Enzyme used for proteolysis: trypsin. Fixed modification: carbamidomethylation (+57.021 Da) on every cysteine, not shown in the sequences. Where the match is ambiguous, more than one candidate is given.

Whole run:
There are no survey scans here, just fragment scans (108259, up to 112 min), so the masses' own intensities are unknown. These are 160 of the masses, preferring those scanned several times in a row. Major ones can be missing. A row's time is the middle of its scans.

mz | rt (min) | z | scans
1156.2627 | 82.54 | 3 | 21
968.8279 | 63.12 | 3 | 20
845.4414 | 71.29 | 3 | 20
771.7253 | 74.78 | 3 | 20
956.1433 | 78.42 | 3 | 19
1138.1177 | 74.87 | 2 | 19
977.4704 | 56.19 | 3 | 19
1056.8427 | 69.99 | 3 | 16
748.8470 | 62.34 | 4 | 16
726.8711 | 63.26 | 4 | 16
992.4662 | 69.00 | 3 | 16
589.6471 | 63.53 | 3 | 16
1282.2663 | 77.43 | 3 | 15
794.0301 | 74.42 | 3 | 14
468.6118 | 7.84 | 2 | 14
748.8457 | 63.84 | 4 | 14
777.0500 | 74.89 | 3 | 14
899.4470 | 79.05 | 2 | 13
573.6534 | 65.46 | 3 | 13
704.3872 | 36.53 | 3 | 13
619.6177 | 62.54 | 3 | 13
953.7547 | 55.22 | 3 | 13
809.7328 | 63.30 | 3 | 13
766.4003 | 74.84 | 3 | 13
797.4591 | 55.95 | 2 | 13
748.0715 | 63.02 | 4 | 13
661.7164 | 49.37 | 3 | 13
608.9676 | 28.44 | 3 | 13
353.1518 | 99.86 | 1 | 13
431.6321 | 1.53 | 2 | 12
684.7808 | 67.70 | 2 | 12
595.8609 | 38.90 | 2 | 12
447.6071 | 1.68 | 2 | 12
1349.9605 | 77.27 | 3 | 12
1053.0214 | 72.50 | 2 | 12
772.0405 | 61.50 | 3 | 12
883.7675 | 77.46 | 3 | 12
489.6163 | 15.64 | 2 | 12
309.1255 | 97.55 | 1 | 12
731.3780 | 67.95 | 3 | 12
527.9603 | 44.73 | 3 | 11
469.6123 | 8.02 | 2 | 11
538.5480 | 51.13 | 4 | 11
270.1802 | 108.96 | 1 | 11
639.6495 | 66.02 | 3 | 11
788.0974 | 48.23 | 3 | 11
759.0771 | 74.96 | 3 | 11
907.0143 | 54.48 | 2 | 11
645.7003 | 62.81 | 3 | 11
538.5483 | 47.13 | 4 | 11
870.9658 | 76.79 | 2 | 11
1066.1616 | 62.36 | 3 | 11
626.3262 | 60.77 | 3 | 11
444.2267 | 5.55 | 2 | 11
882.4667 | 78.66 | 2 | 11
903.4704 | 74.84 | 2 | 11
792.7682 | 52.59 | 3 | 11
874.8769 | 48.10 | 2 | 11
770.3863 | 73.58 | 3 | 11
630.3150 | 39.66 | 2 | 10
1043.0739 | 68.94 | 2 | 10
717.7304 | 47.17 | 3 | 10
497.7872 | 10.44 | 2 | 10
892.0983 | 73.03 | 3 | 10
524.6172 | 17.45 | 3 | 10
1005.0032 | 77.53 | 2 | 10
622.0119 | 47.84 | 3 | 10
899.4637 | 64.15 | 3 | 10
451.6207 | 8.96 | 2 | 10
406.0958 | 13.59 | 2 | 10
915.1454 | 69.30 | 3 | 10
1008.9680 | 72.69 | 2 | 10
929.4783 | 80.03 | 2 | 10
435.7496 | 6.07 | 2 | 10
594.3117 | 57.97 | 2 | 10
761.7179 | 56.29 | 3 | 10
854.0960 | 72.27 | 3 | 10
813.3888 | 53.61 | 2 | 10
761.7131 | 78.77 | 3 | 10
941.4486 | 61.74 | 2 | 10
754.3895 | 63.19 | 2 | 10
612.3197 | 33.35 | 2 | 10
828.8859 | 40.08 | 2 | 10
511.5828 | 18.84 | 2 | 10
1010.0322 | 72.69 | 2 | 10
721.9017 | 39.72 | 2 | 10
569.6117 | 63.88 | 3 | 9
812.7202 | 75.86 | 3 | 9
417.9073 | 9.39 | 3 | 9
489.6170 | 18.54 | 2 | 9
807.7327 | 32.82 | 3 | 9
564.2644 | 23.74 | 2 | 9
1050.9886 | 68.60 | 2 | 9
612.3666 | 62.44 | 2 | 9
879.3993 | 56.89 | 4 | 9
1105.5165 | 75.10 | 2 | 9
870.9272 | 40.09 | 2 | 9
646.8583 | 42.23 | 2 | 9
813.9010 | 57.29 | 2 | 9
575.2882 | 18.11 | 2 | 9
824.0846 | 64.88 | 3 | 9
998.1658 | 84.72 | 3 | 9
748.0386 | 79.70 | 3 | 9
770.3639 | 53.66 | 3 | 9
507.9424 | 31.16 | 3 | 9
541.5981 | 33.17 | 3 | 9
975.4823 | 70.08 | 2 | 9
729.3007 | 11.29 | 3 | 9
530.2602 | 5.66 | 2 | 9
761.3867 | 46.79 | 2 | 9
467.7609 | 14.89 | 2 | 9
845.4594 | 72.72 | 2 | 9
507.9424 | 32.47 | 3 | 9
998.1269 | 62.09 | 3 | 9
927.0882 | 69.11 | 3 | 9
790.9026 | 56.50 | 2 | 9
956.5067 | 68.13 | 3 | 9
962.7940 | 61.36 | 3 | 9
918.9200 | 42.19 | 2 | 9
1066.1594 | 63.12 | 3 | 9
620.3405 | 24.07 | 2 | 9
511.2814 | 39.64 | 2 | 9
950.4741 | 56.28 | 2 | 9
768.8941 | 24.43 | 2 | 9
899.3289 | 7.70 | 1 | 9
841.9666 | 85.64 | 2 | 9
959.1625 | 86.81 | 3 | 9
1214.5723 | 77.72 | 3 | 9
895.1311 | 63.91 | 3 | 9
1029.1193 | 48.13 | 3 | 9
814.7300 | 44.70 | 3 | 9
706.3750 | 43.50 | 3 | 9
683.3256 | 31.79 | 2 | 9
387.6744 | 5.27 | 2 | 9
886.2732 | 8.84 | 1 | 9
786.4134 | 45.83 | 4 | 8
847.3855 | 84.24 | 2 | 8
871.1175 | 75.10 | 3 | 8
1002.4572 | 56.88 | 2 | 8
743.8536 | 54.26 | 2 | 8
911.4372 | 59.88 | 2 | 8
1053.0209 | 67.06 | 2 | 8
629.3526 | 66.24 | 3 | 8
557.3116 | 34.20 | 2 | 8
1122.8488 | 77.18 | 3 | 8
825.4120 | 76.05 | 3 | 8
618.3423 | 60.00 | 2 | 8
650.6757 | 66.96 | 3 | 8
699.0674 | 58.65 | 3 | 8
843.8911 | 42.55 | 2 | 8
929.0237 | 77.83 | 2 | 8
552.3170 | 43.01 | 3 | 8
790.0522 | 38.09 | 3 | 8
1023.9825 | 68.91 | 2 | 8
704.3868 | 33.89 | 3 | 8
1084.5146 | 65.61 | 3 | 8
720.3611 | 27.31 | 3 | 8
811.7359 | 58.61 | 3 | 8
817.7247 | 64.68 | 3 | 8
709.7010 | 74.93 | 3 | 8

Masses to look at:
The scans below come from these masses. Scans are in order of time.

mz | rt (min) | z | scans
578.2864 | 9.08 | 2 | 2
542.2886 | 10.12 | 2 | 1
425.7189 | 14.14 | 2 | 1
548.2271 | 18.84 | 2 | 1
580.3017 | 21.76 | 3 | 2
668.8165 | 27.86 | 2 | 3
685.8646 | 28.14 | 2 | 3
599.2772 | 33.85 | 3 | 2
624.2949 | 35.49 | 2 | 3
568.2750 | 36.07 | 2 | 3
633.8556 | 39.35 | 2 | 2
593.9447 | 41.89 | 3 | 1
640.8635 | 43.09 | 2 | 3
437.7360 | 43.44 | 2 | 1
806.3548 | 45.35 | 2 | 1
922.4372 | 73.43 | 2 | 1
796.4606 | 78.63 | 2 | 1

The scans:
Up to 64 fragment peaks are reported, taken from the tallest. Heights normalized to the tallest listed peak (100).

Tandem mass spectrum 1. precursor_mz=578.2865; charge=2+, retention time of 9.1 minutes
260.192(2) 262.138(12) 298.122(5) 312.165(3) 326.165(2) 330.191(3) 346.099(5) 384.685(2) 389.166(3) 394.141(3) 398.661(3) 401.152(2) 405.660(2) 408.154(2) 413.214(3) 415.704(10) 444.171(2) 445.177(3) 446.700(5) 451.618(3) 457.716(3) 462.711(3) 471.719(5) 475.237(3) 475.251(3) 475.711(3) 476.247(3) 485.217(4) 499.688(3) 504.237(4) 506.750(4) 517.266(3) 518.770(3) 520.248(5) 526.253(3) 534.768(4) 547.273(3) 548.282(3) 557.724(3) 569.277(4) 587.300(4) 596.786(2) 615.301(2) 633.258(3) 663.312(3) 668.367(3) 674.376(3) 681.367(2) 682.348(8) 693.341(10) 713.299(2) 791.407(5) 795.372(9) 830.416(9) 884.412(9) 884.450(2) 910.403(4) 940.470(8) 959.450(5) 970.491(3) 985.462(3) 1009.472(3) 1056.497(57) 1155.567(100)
Peak assignments:
y2: 262.138
y4: 475.251
y6: 693.341
y7: 830.416
y7++: 415.704
y8: 959.450
y9: 1056.497
b3: 326.165
b7: 795.372
b9: 1009.472
y8-NH3++: 471.719
y9-NH3++: 520.248
b6-H2O: 663.312
precursor-H2O++: 569.277
precursor: 1155.567
Sequence: VPEHFANVDK, 0.99

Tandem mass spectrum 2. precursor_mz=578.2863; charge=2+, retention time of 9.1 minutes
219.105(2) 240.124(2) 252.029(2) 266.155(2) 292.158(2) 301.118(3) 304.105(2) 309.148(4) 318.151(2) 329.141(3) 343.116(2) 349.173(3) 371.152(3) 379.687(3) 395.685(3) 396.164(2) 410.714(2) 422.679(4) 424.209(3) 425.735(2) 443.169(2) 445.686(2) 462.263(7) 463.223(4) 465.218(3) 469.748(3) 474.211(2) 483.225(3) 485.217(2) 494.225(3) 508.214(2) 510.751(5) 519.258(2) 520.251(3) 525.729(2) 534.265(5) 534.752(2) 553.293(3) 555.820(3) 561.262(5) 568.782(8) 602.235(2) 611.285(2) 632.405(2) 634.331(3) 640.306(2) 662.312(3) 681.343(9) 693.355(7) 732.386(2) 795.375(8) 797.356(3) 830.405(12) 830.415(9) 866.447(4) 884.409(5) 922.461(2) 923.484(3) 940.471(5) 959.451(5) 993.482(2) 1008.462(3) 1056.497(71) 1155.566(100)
Same precursor as scan 1 and at about the same time. The peaks in common include that scan's b7, y6, y7, y8 and y9.
Peak assignments:
y6: 693.355
y7: 830.415
y8: 959.451
y9: 1056.497
b4: 463.223
b6: 681.343
b7: 795.375
y9-NH3++: 520.251
Sequence: VPEHFANVDK, 0.98

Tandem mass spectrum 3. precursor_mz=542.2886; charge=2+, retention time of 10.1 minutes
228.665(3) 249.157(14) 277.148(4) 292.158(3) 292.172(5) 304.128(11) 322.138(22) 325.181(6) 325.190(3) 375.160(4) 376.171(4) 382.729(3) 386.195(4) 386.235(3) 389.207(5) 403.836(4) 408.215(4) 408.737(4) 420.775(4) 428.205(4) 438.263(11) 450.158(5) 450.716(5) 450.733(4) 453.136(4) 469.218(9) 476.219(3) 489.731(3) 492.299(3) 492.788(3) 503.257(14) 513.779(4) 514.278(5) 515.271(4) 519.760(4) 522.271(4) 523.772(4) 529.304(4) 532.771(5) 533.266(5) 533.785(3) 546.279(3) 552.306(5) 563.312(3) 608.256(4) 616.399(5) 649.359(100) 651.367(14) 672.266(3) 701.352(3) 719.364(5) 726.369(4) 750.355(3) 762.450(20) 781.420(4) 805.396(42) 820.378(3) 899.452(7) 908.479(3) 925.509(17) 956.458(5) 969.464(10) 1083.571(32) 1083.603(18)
Peak assignments:
y3: 438.263
y4: 552.306
y5: 649.359
y5++: 325.190
y6: 762.450
y7: 925.509
y8++: 513.779
b3: 322.138
y7-NH3: 908.479
b3-H2O: 304.128
precursor-NH3++: 533.785
precursor: 1083.571
internal PNY: 375.160
internal PNYK: 503.257
y8++ isotope: 514.278
Sequence: GTYLPNYKK, 0.99

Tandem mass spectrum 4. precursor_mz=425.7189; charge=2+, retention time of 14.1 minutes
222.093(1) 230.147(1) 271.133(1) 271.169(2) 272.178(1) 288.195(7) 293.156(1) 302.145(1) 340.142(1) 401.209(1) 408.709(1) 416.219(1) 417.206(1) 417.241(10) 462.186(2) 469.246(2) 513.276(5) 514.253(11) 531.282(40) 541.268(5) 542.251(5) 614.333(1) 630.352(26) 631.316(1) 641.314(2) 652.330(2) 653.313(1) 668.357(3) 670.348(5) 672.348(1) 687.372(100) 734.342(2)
Peak assignments:
y3: 417.241
y4: 531.282
y5: 630.352
y6: 687.372
y4-H2O: 513.276
y4-NH3: 514.253
y6-NH3: 670.348
b3-H2O: 302.145
precursor-NH3++: 417.206
Sequence: YGVNELR, 0.80

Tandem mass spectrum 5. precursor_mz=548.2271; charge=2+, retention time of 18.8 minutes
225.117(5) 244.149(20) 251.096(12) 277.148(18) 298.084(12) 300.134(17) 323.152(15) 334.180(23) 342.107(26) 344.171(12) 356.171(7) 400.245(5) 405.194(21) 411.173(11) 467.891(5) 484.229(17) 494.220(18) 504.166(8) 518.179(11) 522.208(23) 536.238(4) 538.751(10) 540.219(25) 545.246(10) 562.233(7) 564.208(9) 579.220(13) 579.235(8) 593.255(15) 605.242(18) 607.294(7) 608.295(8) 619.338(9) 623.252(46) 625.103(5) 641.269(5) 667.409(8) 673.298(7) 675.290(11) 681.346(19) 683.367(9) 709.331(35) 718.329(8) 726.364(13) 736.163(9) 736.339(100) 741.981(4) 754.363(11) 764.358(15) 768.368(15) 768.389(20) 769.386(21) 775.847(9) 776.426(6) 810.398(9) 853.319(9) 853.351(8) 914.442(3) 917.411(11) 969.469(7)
Peak assignments:
y2: 342.107
y6: 853.319
b4: 540.219
b5: 641.269
b6: 754.363
b7: 917.411
y5-H2O: 675.290
b2-H2O: 225.117
b4-H2O: 522.208
b5-H2O: 623.252
b6-H2O: 736.339
Sequence: EICHTLYC, 0.98

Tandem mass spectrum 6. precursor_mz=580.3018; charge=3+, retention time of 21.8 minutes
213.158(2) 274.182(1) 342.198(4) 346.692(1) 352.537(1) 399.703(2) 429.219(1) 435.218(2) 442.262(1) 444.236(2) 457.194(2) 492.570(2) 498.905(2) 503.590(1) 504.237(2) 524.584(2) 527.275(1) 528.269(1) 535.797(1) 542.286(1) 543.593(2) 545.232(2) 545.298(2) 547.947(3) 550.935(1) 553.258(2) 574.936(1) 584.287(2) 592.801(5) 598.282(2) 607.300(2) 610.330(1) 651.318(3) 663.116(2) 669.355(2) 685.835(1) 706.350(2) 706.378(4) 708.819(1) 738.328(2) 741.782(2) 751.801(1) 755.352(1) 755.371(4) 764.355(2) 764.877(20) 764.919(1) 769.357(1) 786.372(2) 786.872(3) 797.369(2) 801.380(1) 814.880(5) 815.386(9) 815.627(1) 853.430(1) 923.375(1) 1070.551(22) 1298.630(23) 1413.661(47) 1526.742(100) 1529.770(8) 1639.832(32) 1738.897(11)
Peak assignments:
y2: 274.182
y9: 1070.551
y10++: 592.801
y11: 1298.630
y12: 1413.661
y13: 1526.742
y14: 1639.832
b2: 213.158
b6: 669.355
b8: 853.430
y7-NH3++: 435.218
y9-NH3++: 527.275
y10-NH3++: 584.287
y13-NH3++: 755.371
precursor: 1738.897
internal LLD: 342.198
Sequence: VLLDNNPSPTREEVR, 0.99

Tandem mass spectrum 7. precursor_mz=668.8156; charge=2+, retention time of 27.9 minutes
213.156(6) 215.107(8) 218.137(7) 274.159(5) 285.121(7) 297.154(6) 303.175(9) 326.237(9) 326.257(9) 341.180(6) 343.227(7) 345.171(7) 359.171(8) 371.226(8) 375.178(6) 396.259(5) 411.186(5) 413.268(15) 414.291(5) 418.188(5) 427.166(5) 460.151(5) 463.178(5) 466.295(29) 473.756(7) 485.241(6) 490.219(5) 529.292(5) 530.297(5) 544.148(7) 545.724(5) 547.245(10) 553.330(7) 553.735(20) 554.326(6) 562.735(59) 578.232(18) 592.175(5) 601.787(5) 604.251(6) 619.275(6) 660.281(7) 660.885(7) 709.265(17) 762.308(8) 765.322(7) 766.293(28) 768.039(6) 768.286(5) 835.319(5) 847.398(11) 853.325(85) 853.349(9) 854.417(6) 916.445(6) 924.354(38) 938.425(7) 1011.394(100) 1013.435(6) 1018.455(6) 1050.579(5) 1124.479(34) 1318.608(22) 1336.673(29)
Peak assignments:
y3: 303.175
y5: 578.232
y6: 709.265
y7: 766.293
y8: 853.325
y8++: 427.166
y9: 924.354
y10: 1011.394
y11: 1124.479
y11++: 562.735
y12++: 619.275
b2: 213.156
b3: 326.237
b4: 413.268
y8-H2O: 835.319
y11-H2O++: 553.735
b5-H2O: 466.295
b6-H2O: 553.330
Sequence: VIISASGMCDAGR, 0.99

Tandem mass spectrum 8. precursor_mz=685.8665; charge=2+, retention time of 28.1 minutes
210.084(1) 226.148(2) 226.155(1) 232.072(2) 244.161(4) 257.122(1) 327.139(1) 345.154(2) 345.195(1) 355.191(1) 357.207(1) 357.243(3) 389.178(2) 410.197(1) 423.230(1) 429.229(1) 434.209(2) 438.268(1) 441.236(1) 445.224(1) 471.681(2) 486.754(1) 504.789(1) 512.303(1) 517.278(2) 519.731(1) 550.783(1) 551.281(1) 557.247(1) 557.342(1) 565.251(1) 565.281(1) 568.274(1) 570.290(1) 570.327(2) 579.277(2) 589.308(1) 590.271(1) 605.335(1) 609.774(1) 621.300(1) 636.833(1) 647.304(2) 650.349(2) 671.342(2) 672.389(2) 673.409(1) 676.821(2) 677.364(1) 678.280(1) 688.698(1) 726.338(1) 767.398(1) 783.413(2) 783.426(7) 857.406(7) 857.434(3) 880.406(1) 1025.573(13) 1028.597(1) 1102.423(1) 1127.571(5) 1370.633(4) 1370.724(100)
Peak assignments:
y2: 244.161
y3: 357.243
y6: 672.389
y10++: 570.327
y11++: 650.349
b2: 232.072
b3: 345.154
b10: 1127.571
y9-H2O++: 504.789
b3-H2O: 327.139
precursor-NH3++: 677.364
Sequence: ACLPEKDSLLPK, 0.60

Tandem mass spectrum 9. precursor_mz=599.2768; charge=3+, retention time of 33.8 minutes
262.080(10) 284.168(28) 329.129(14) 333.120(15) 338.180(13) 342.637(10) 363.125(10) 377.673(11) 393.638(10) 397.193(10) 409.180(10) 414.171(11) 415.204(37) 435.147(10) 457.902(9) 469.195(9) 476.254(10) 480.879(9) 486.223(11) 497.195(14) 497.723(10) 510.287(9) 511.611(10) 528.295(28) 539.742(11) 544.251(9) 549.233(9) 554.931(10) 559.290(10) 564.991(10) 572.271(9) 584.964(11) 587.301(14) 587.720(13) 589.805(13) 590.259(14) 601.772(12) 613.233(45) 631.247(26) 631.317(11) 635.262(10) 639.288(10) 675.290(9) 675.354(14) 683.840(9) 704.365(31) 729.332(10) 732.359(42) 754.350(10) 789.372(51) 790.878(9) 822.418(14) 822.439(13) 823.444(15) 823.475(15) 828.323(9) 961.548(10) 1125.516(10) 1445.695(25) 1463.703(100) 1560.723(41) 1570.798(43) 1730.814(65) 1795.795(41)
Peak assignments:
y2: 284.168
y3: 415.204
y4: 528.295
y5: 675.354
y5++: 338.180
y6: 822.439
y12++: 683.840
y13: 1463.703
y13++: 732.359
y14++: 789.372
b3: 333.120
b6: 631.247
y13-H2O: 1445.695
y14-NH3: 1560.723
b6-H2O: 613.233
b9-H2O: 828.323
Sequence: AM[Oxidation]NPNSAGSQFFIMHK, 0.99

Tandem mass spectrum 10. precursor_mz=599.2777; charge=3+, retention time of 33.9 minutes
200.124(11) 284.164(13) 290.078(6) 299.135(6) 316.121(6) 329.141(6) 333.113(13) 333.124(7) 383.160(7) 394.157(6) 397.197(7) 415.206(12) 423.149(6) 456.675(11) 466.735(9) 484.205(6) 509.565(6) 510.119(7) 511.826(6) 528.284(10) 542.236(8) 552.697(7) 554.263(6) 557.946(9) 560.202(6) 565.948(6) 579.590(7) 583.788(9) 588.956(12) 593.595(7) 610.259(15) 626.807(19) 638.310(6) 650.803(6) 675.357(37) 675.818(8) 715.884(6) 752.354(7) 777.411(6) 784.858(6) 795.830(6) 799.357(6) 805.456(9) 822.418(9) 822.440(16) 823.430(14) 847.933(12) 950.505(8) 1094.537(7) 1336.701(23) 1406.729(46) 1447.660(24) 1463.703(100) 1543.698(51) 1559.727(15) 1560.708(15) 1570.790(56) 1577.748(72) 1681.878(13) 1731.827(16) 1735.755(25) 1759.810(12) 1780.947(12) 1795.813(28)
The same precursor as scan 9 and at about the same time. Recurring here: scan 9's b3, y3, y5, y6 and y13.
Peak assignments:
y3: 415.206
y5: 675.357
y6: 822.440
y7: 950.505
y9: 1094.537
y11++: 626.807
y13: 1463.703
y14: 1577.748
b3: 333.124
y3-H2O: 397.197
y14-H2O: 1559.727
y14-NH3: 1560.708
precursor-NH3+++: 593.595
precursor: 1795.813
internal PNS: 299.135
Sequence: AM[Oxidation]NPNSAGSQFFIMHK, 0.99

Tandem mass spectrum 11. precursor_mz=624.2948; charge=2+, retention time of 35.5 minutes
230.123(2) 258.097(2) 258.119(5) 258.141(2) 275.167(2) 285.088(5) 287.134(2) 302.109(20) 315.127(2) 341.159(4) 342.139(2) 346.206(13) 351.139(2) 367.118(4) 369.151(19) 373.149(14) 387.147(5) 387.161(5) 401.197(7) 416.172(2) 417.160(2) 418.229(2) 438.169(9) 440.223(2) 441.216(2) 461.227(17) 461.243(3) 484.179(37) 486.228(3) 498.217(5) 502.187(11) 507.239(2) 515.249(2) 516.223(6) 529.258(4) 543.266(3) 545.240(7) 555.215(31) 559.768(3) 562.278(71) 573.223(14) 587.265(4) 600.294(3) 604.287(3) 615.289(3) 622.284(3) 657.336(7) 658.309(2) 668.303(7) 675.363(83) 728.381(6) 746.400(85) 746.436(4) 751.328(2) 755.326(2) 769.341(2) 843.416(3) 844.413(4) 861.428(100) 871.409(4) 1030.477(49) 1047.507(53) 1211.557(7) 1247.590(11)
Peak assignments:
y2: 275.167
y3: 346.206
y4: 461.243
y5: 562.278
y6: 675.363
y7: 746.400
y8: 861.428
y9: 1047.507
y10++: 559.768
b3: 387.161
b4: 502.187
b5: 573.223
y2-NH3: 258.141
y7-H2O: 728.381
y8-H2O: 843.416
y8-NH3: 844.413
y9-NH3: 1030.477
y9-H2O++: 515.249
b3-H2O: 369.151
b4-H2O: 484.179
b5-H2O: 555.215
b6-H2O: 668.303
b7-H2O: 769.341
precursor-H2O++: 615.289
internal AW: 258.119
internal WD: 302.109
internal DAQ: 315.127
internal AWD: 373.149
internal DALT: 401.197
internal TDAQ: 416.172
internal WDAL: 486.228
Sequence: EAWDALTDAQK, 0.99

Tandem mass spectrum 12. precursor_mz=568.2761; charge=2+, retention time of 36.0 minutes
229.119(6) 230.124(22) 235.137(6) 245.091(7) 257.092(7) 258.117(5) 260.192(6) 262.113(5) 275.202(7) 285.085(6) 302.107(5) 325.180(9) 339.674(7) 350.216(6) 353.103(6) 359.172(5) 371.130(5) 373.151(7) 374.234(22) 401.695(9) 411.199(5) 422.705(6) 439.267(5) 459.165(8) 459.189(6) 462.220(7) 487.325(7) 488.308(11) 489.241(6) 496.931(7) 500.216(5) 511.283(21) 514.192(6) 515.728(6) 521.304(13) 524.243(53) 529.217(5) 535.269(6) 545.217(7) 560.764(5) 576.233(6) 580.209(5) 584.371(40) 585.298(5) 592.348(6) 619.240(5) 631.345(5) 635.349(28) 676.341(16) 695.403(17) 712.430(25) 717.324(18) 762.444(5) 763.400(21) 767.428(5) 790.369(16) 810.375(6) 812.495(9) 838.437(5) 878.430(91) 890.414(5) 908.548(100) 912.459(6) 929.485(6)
Peak assignments:
y2: 260.192
y3: 374.234
y4: 521.304
y5: 635.349
y6: 763.400
y7: 878.430
b2: 258.117
b3: 373.151
y8-NH3++: 524.243
a2: 230.124
internal NFNI: 489.241
Sequence: AWDQNFNIK, 0.99

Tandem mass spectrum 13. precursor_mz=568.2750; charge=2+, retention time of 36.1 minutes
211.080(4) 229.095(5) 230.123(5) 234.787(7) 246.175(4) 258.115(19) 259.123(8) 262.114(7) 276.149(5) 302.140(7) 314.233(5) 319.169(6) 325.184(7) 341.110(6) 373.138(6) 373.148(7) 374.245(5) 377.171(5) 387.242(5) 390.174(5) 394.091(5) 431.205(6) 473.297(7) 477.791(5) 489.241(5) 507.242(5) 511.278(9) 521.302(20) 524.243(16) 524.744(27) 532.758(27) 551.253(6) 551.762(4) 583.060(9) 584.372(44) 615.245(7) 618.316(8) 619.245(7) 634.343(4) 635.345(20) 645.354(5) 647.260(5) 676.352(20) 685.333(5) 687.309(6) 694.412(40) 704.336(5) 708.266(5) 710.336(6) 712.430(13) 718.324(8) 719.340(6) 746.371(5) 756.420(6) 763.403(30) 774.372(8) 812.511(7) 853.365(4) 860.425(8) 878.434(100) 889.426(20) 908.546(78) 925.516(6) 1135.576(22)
Same precursor as scan 12 and at about the same time. Recurring here: scan 12's b3, y4, y5, y6 and y7.
Peak assignments:
y4: 521.302
y5: 635.345
y6: 763.403
y7: 878.434
y8++: 532.758
b3: 373.148
b5: 615.245
y5-NH3: 618.316
y6-NH3: 746.371
y7-H2O: 860.425
y7-NH3++: 431.205
y8-NH3++: 524.243
a2: 230.123
internal QNF: 390.174
internal NFNI: 489.241
Sequence: AWDQNFNIK, 0.99

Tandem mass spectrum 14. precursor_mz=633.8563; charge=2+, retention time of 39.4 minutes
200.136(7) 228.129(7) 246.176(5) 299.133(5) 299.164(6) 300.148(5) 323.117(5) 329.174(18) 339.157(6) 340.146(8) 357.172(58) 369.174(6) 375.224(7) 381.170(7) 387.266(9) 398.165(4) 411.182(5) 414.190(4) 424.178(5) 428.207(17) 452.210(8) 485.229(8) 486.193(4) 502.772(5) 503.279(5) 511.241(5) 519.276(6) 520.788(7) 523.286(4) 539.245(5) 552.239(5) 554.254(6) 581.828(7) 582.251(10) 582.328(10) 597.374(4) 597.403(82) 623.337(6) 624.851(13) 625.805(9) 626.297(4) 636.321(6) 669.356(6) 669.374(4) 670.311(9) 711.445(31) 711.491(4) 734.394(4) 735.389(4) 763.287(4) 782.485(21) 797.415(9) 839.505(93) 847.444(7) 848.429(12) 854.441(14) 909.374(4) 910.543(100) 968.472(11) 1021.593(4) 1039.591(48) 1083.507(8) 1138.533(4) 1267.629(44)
Peak assignments:
y3: 387.266
y5: 597.403
y6: 711.445
y7: 782.485
y8: 839.505
y9: 910.543
y10: 1039.591
b2: 228.129
b3: 357.172
b4: 428.207
b5: 485.229
b7: 670.311
y10-H2O: 1021.593
b3-H2O: 339.157
b3-NH3: 340.146
b4-NH3: 411.182
b6-NH3: 539.245
a2: 200.136
a3: 329.174
precursor-H2O++: 624.851
Sequence: NLEAGANPIVLR, 0.99

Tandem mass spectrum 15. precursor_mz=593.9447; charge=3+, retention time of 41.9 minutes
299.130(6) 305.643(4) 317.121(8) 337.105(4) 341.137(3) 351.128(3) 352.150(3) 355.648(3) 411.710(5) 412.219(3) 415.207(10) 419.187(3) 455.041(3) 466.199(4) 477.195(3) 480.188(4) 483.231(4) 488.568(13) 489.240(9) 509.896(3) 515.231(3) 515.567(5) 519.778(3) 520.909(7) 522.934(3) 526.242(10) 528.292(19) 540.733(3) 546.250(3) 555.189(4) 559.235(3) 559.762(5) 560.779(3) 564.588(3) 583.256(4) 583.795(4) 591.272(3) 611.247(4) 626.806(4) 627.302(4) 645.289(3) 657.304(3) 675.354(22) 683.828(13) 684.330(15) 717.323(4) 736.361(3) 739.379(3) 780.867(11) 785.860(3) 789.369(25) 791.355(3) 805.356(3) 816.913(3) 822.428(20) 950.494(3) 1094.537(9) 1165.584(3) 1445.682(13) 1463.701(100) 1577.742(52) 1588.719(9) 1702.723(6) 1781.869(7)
Relative to scan 9, this peptide measures about 16.00 Da lighter. Shared peaks include that scan's y3, y4, y5, y6, y12++, y13 and y14++.
Peak assignments:
y3: 415.207
y4: 528.292
y5: 675.354
y6: 822.428
y7: 950.494
y9: 1094.537
y10: 1165.584
y11++: 626.806
y12++: 683.828
y13: 1463.701
y13+++: 488.568
y14: 1577.742
y14++: 789.369
y13-H2O: 1445.682
y14-NH3++: 780.867
y11++ isotope: 627.302
y12++ isotope: 684.330
Sequence: AMNPNSAGSQFFIMHK, 0.99

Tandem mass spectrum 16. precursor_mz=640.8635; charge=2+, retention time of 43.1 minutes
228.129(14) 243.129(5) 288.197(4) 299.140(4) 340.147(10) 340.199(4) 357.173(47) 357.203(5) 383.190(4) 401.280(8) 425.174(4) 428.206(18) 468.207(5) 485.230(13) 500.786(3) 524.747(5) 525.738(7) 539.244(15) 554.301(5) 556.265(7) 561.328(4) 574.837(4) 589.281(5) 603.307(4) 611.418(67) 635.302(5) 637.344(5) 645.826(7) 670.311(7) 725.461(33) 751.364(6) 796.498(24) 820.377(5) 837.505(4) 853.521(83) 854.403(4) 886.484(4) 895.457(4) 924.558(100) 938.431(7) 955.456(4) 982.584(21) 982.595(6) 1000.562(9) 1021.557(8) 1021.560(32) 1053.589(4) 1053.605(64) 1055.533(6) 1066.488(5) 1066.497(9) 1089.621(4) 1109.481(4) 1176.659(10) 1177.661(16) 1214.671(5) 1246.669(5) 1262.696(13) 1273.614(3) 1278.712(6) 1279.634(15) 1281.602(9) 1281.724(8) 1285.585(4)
Compared with scan 14, the neutral mass is about 14.01 Da heavier. The peaks in common include that scan's b2, b3, b4, b5 and b7. Moved by the same mass: scan 14's y3 to 401.280, y5 to 611.418, y6 to 725.461, y7 to 796.498, y8 to 853.521.
Peak assignments:
y3: 401.280
y5: 611.418
y6: 725.461
y7: 796.498
y8: 853.521
y9: 924.558
y10: 1053.605
b2: 228.129
b3: 357.173
b4: 428.206
b5: 485.230
b6: 556.265
b7: 670.311
y11-H2O++: 574.837
b3-NH3: 340.147
b5-NH3: 468.207
b6-NH3: 539.244
Sequence: NLEAGANPIVLR[Methyl], 0.75

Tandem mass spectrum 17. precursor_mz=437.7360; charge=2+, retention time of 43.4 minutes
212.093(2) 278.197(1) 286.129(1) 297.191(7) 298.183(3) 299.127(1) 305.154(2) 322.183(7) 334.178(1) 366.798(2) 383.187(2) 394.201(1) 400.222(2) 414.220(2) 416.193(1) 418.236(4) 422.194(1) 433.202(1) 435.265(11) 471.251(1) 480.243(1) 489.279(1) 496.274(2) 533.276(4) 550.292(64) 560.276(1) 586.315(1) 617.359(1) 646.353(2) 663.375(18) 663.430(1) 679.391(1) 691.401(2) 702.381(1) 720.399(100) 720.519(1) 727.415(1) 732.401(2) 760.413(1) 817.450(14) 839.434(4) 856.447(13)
Peak assignments:
y2: 322.183
y3: 435.265
y4: 550.292
y5: 663.375
y6: 720.399
y7: 817.450
y2-NH3: 305.154
y3-NH3: 418.236
y4-NH3: 533.276
y5-NH3: 646.353
y6-H2O: 702.381
y7-H2O++: 400.222
b5-H2O: 422.194
internal PGID: 383.187
internal PGIDL: 496.274
Sequence: GPGIDLFR, 0.99

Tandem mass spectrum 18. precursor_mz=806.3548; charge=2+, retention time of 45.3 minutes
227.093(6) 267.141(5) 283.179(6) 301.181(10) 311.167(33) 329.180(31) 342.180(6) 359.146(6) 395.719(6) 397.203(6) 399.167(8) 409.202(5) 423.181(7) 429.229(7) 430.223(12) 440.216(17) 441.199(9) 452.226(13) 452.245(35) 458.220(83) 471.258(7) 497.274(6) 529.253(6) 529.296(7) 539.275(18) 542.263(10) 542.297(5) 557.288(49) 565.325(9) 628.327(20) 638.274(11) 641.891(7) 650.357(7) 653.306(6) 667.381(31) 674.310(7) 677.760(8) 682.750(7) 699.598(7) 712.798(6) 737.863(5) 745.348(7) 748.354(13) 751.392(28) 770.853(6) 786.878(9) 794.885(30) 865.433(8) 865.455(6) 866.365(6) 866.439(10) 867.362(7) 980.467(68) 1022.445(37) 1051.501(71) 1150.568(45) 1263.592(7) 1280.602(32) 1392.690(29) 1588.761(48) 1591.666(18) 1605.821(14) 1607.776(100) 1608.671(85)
Peak assignments:
y8: 866.365
y10: 1022.445
b5: 458.220
b8: 745.348
y13-H2O++: 653.306
b5-H2O: 440.216
y8 isotope: 867.362
Sequence: ATDAVMGVAFDGDADR isolated at M+1, 0.30

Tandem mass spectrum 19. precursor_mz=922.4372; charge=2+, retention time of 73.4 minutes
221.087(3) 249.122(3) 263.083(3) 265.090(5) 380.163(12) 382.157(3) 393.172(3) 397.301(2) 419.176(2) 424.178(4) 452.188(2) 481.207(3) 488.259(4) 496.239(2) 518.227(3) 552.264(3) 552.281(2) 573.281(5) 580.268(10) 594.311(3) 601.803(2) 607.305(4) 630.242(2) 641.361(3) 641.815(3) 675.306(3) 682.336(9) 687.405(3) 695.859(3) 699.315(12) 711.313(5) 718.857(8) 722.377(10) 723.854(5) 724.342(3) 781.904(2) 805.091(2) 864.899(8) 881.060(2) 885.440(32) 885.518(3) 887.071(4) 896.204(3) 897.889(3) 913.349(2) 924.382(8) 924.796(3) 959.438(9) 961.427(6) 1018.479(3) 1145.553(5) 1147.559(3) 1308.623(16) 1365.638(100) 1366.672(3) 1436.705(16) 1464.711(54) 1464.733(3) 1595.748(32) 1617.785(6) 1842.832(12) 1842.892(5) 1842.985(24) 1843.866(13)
Peak assignments:
y2: 249.122
y3: 380.163
y6: 699.315
y8: 959.438
b6: 722.377
b7: 885.440
b9: 1145.553
b9++: 573.281
b10: 1308.623
b11: 1365.638
b12: 1464.711
b13: 1595.748
b12-H2O++: 723.854
b12-NH3++: 724.342
a12: 1436.705
precursor: 1843.866
internal TQY: 393.172
internal GVMM: 419.176
internal PYYG: 481.207
internal PYYGV: 580.268
internal PYYGVM: 711.313
Sequence: EILHTQYPYYGVMMV, 0.99

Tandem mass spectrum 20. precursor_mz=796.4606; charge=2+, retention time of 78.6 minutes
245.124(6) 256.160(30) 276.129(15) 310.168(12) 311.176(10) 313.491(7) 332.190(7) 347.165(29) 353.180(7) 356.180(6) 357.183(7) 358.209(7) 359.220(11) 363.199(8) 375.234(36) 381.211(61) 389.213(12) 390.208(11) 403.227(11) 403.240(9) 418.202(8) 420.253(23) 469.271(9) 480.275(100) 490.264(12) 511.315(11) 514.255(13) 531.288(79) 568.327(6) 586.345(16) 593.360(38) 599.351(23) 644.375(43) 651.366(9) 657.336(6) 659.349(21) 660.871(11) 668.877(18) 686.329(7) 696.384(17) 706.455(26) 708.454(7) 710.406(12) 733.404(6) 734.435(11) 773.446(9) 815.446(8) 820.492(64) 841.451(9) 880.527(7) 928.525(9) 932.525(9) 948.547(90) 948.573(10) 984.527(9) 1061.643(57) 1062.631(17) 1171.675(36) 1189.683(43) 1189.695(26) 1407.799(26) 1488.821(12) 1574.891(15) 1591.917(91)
Peak assignments:
y3: 381.211
y4: 480.275
y5: 593.360
y6: 706.455
y7: 820.492
y8: 948.547
y9: 1061.643
y10: 1189.695
y11++: 668.877
y12: 1407.799
b4: 403.240
b5: 531.288
b6: 644.375
y3-H2O: 363.199
precursor: 1591.917
Sequence: LAAFQIQNLIVAYK, 0.99

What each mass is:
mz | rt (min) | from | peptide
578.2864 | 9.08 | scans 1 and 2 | VPEHFANVDK
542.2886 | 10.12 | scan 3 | GTYLPNYKK
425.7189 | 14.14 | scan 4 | YGVNELR (uncertain)
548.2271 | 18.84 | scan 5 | EICHTLYC
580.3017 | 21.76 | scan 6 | VLLDNNPSPTREEVR
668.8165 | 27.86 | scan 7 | VIISASGMCDAGR
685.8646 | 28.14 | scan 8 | ACLPEKDSLLPK (uncertain)
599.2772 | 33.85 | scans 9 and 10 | AM[Oxidation]NPNSAGSQFFIMHK
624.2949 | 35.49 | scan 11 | EAWDALTDAQK
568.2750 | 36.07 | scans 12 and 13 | AWDQNFNIK
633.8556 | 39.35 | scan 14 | NLEAGANPIVLR
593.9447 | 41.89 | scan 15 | AMNPNSAGSQFFIMHK
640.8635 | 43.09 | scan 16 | NLEAGANPIVLR[Methyl] (uncertain)
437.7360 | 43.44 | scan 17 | GPGIDLFR
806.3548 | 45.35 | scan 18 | ATDAVMGVAFDGDADR isolated at M+1 (only a guess)
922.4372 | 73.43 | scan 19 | EILHTQYPYYGVMMV
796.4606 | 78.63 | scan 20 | LAAFQIQNLIVAYK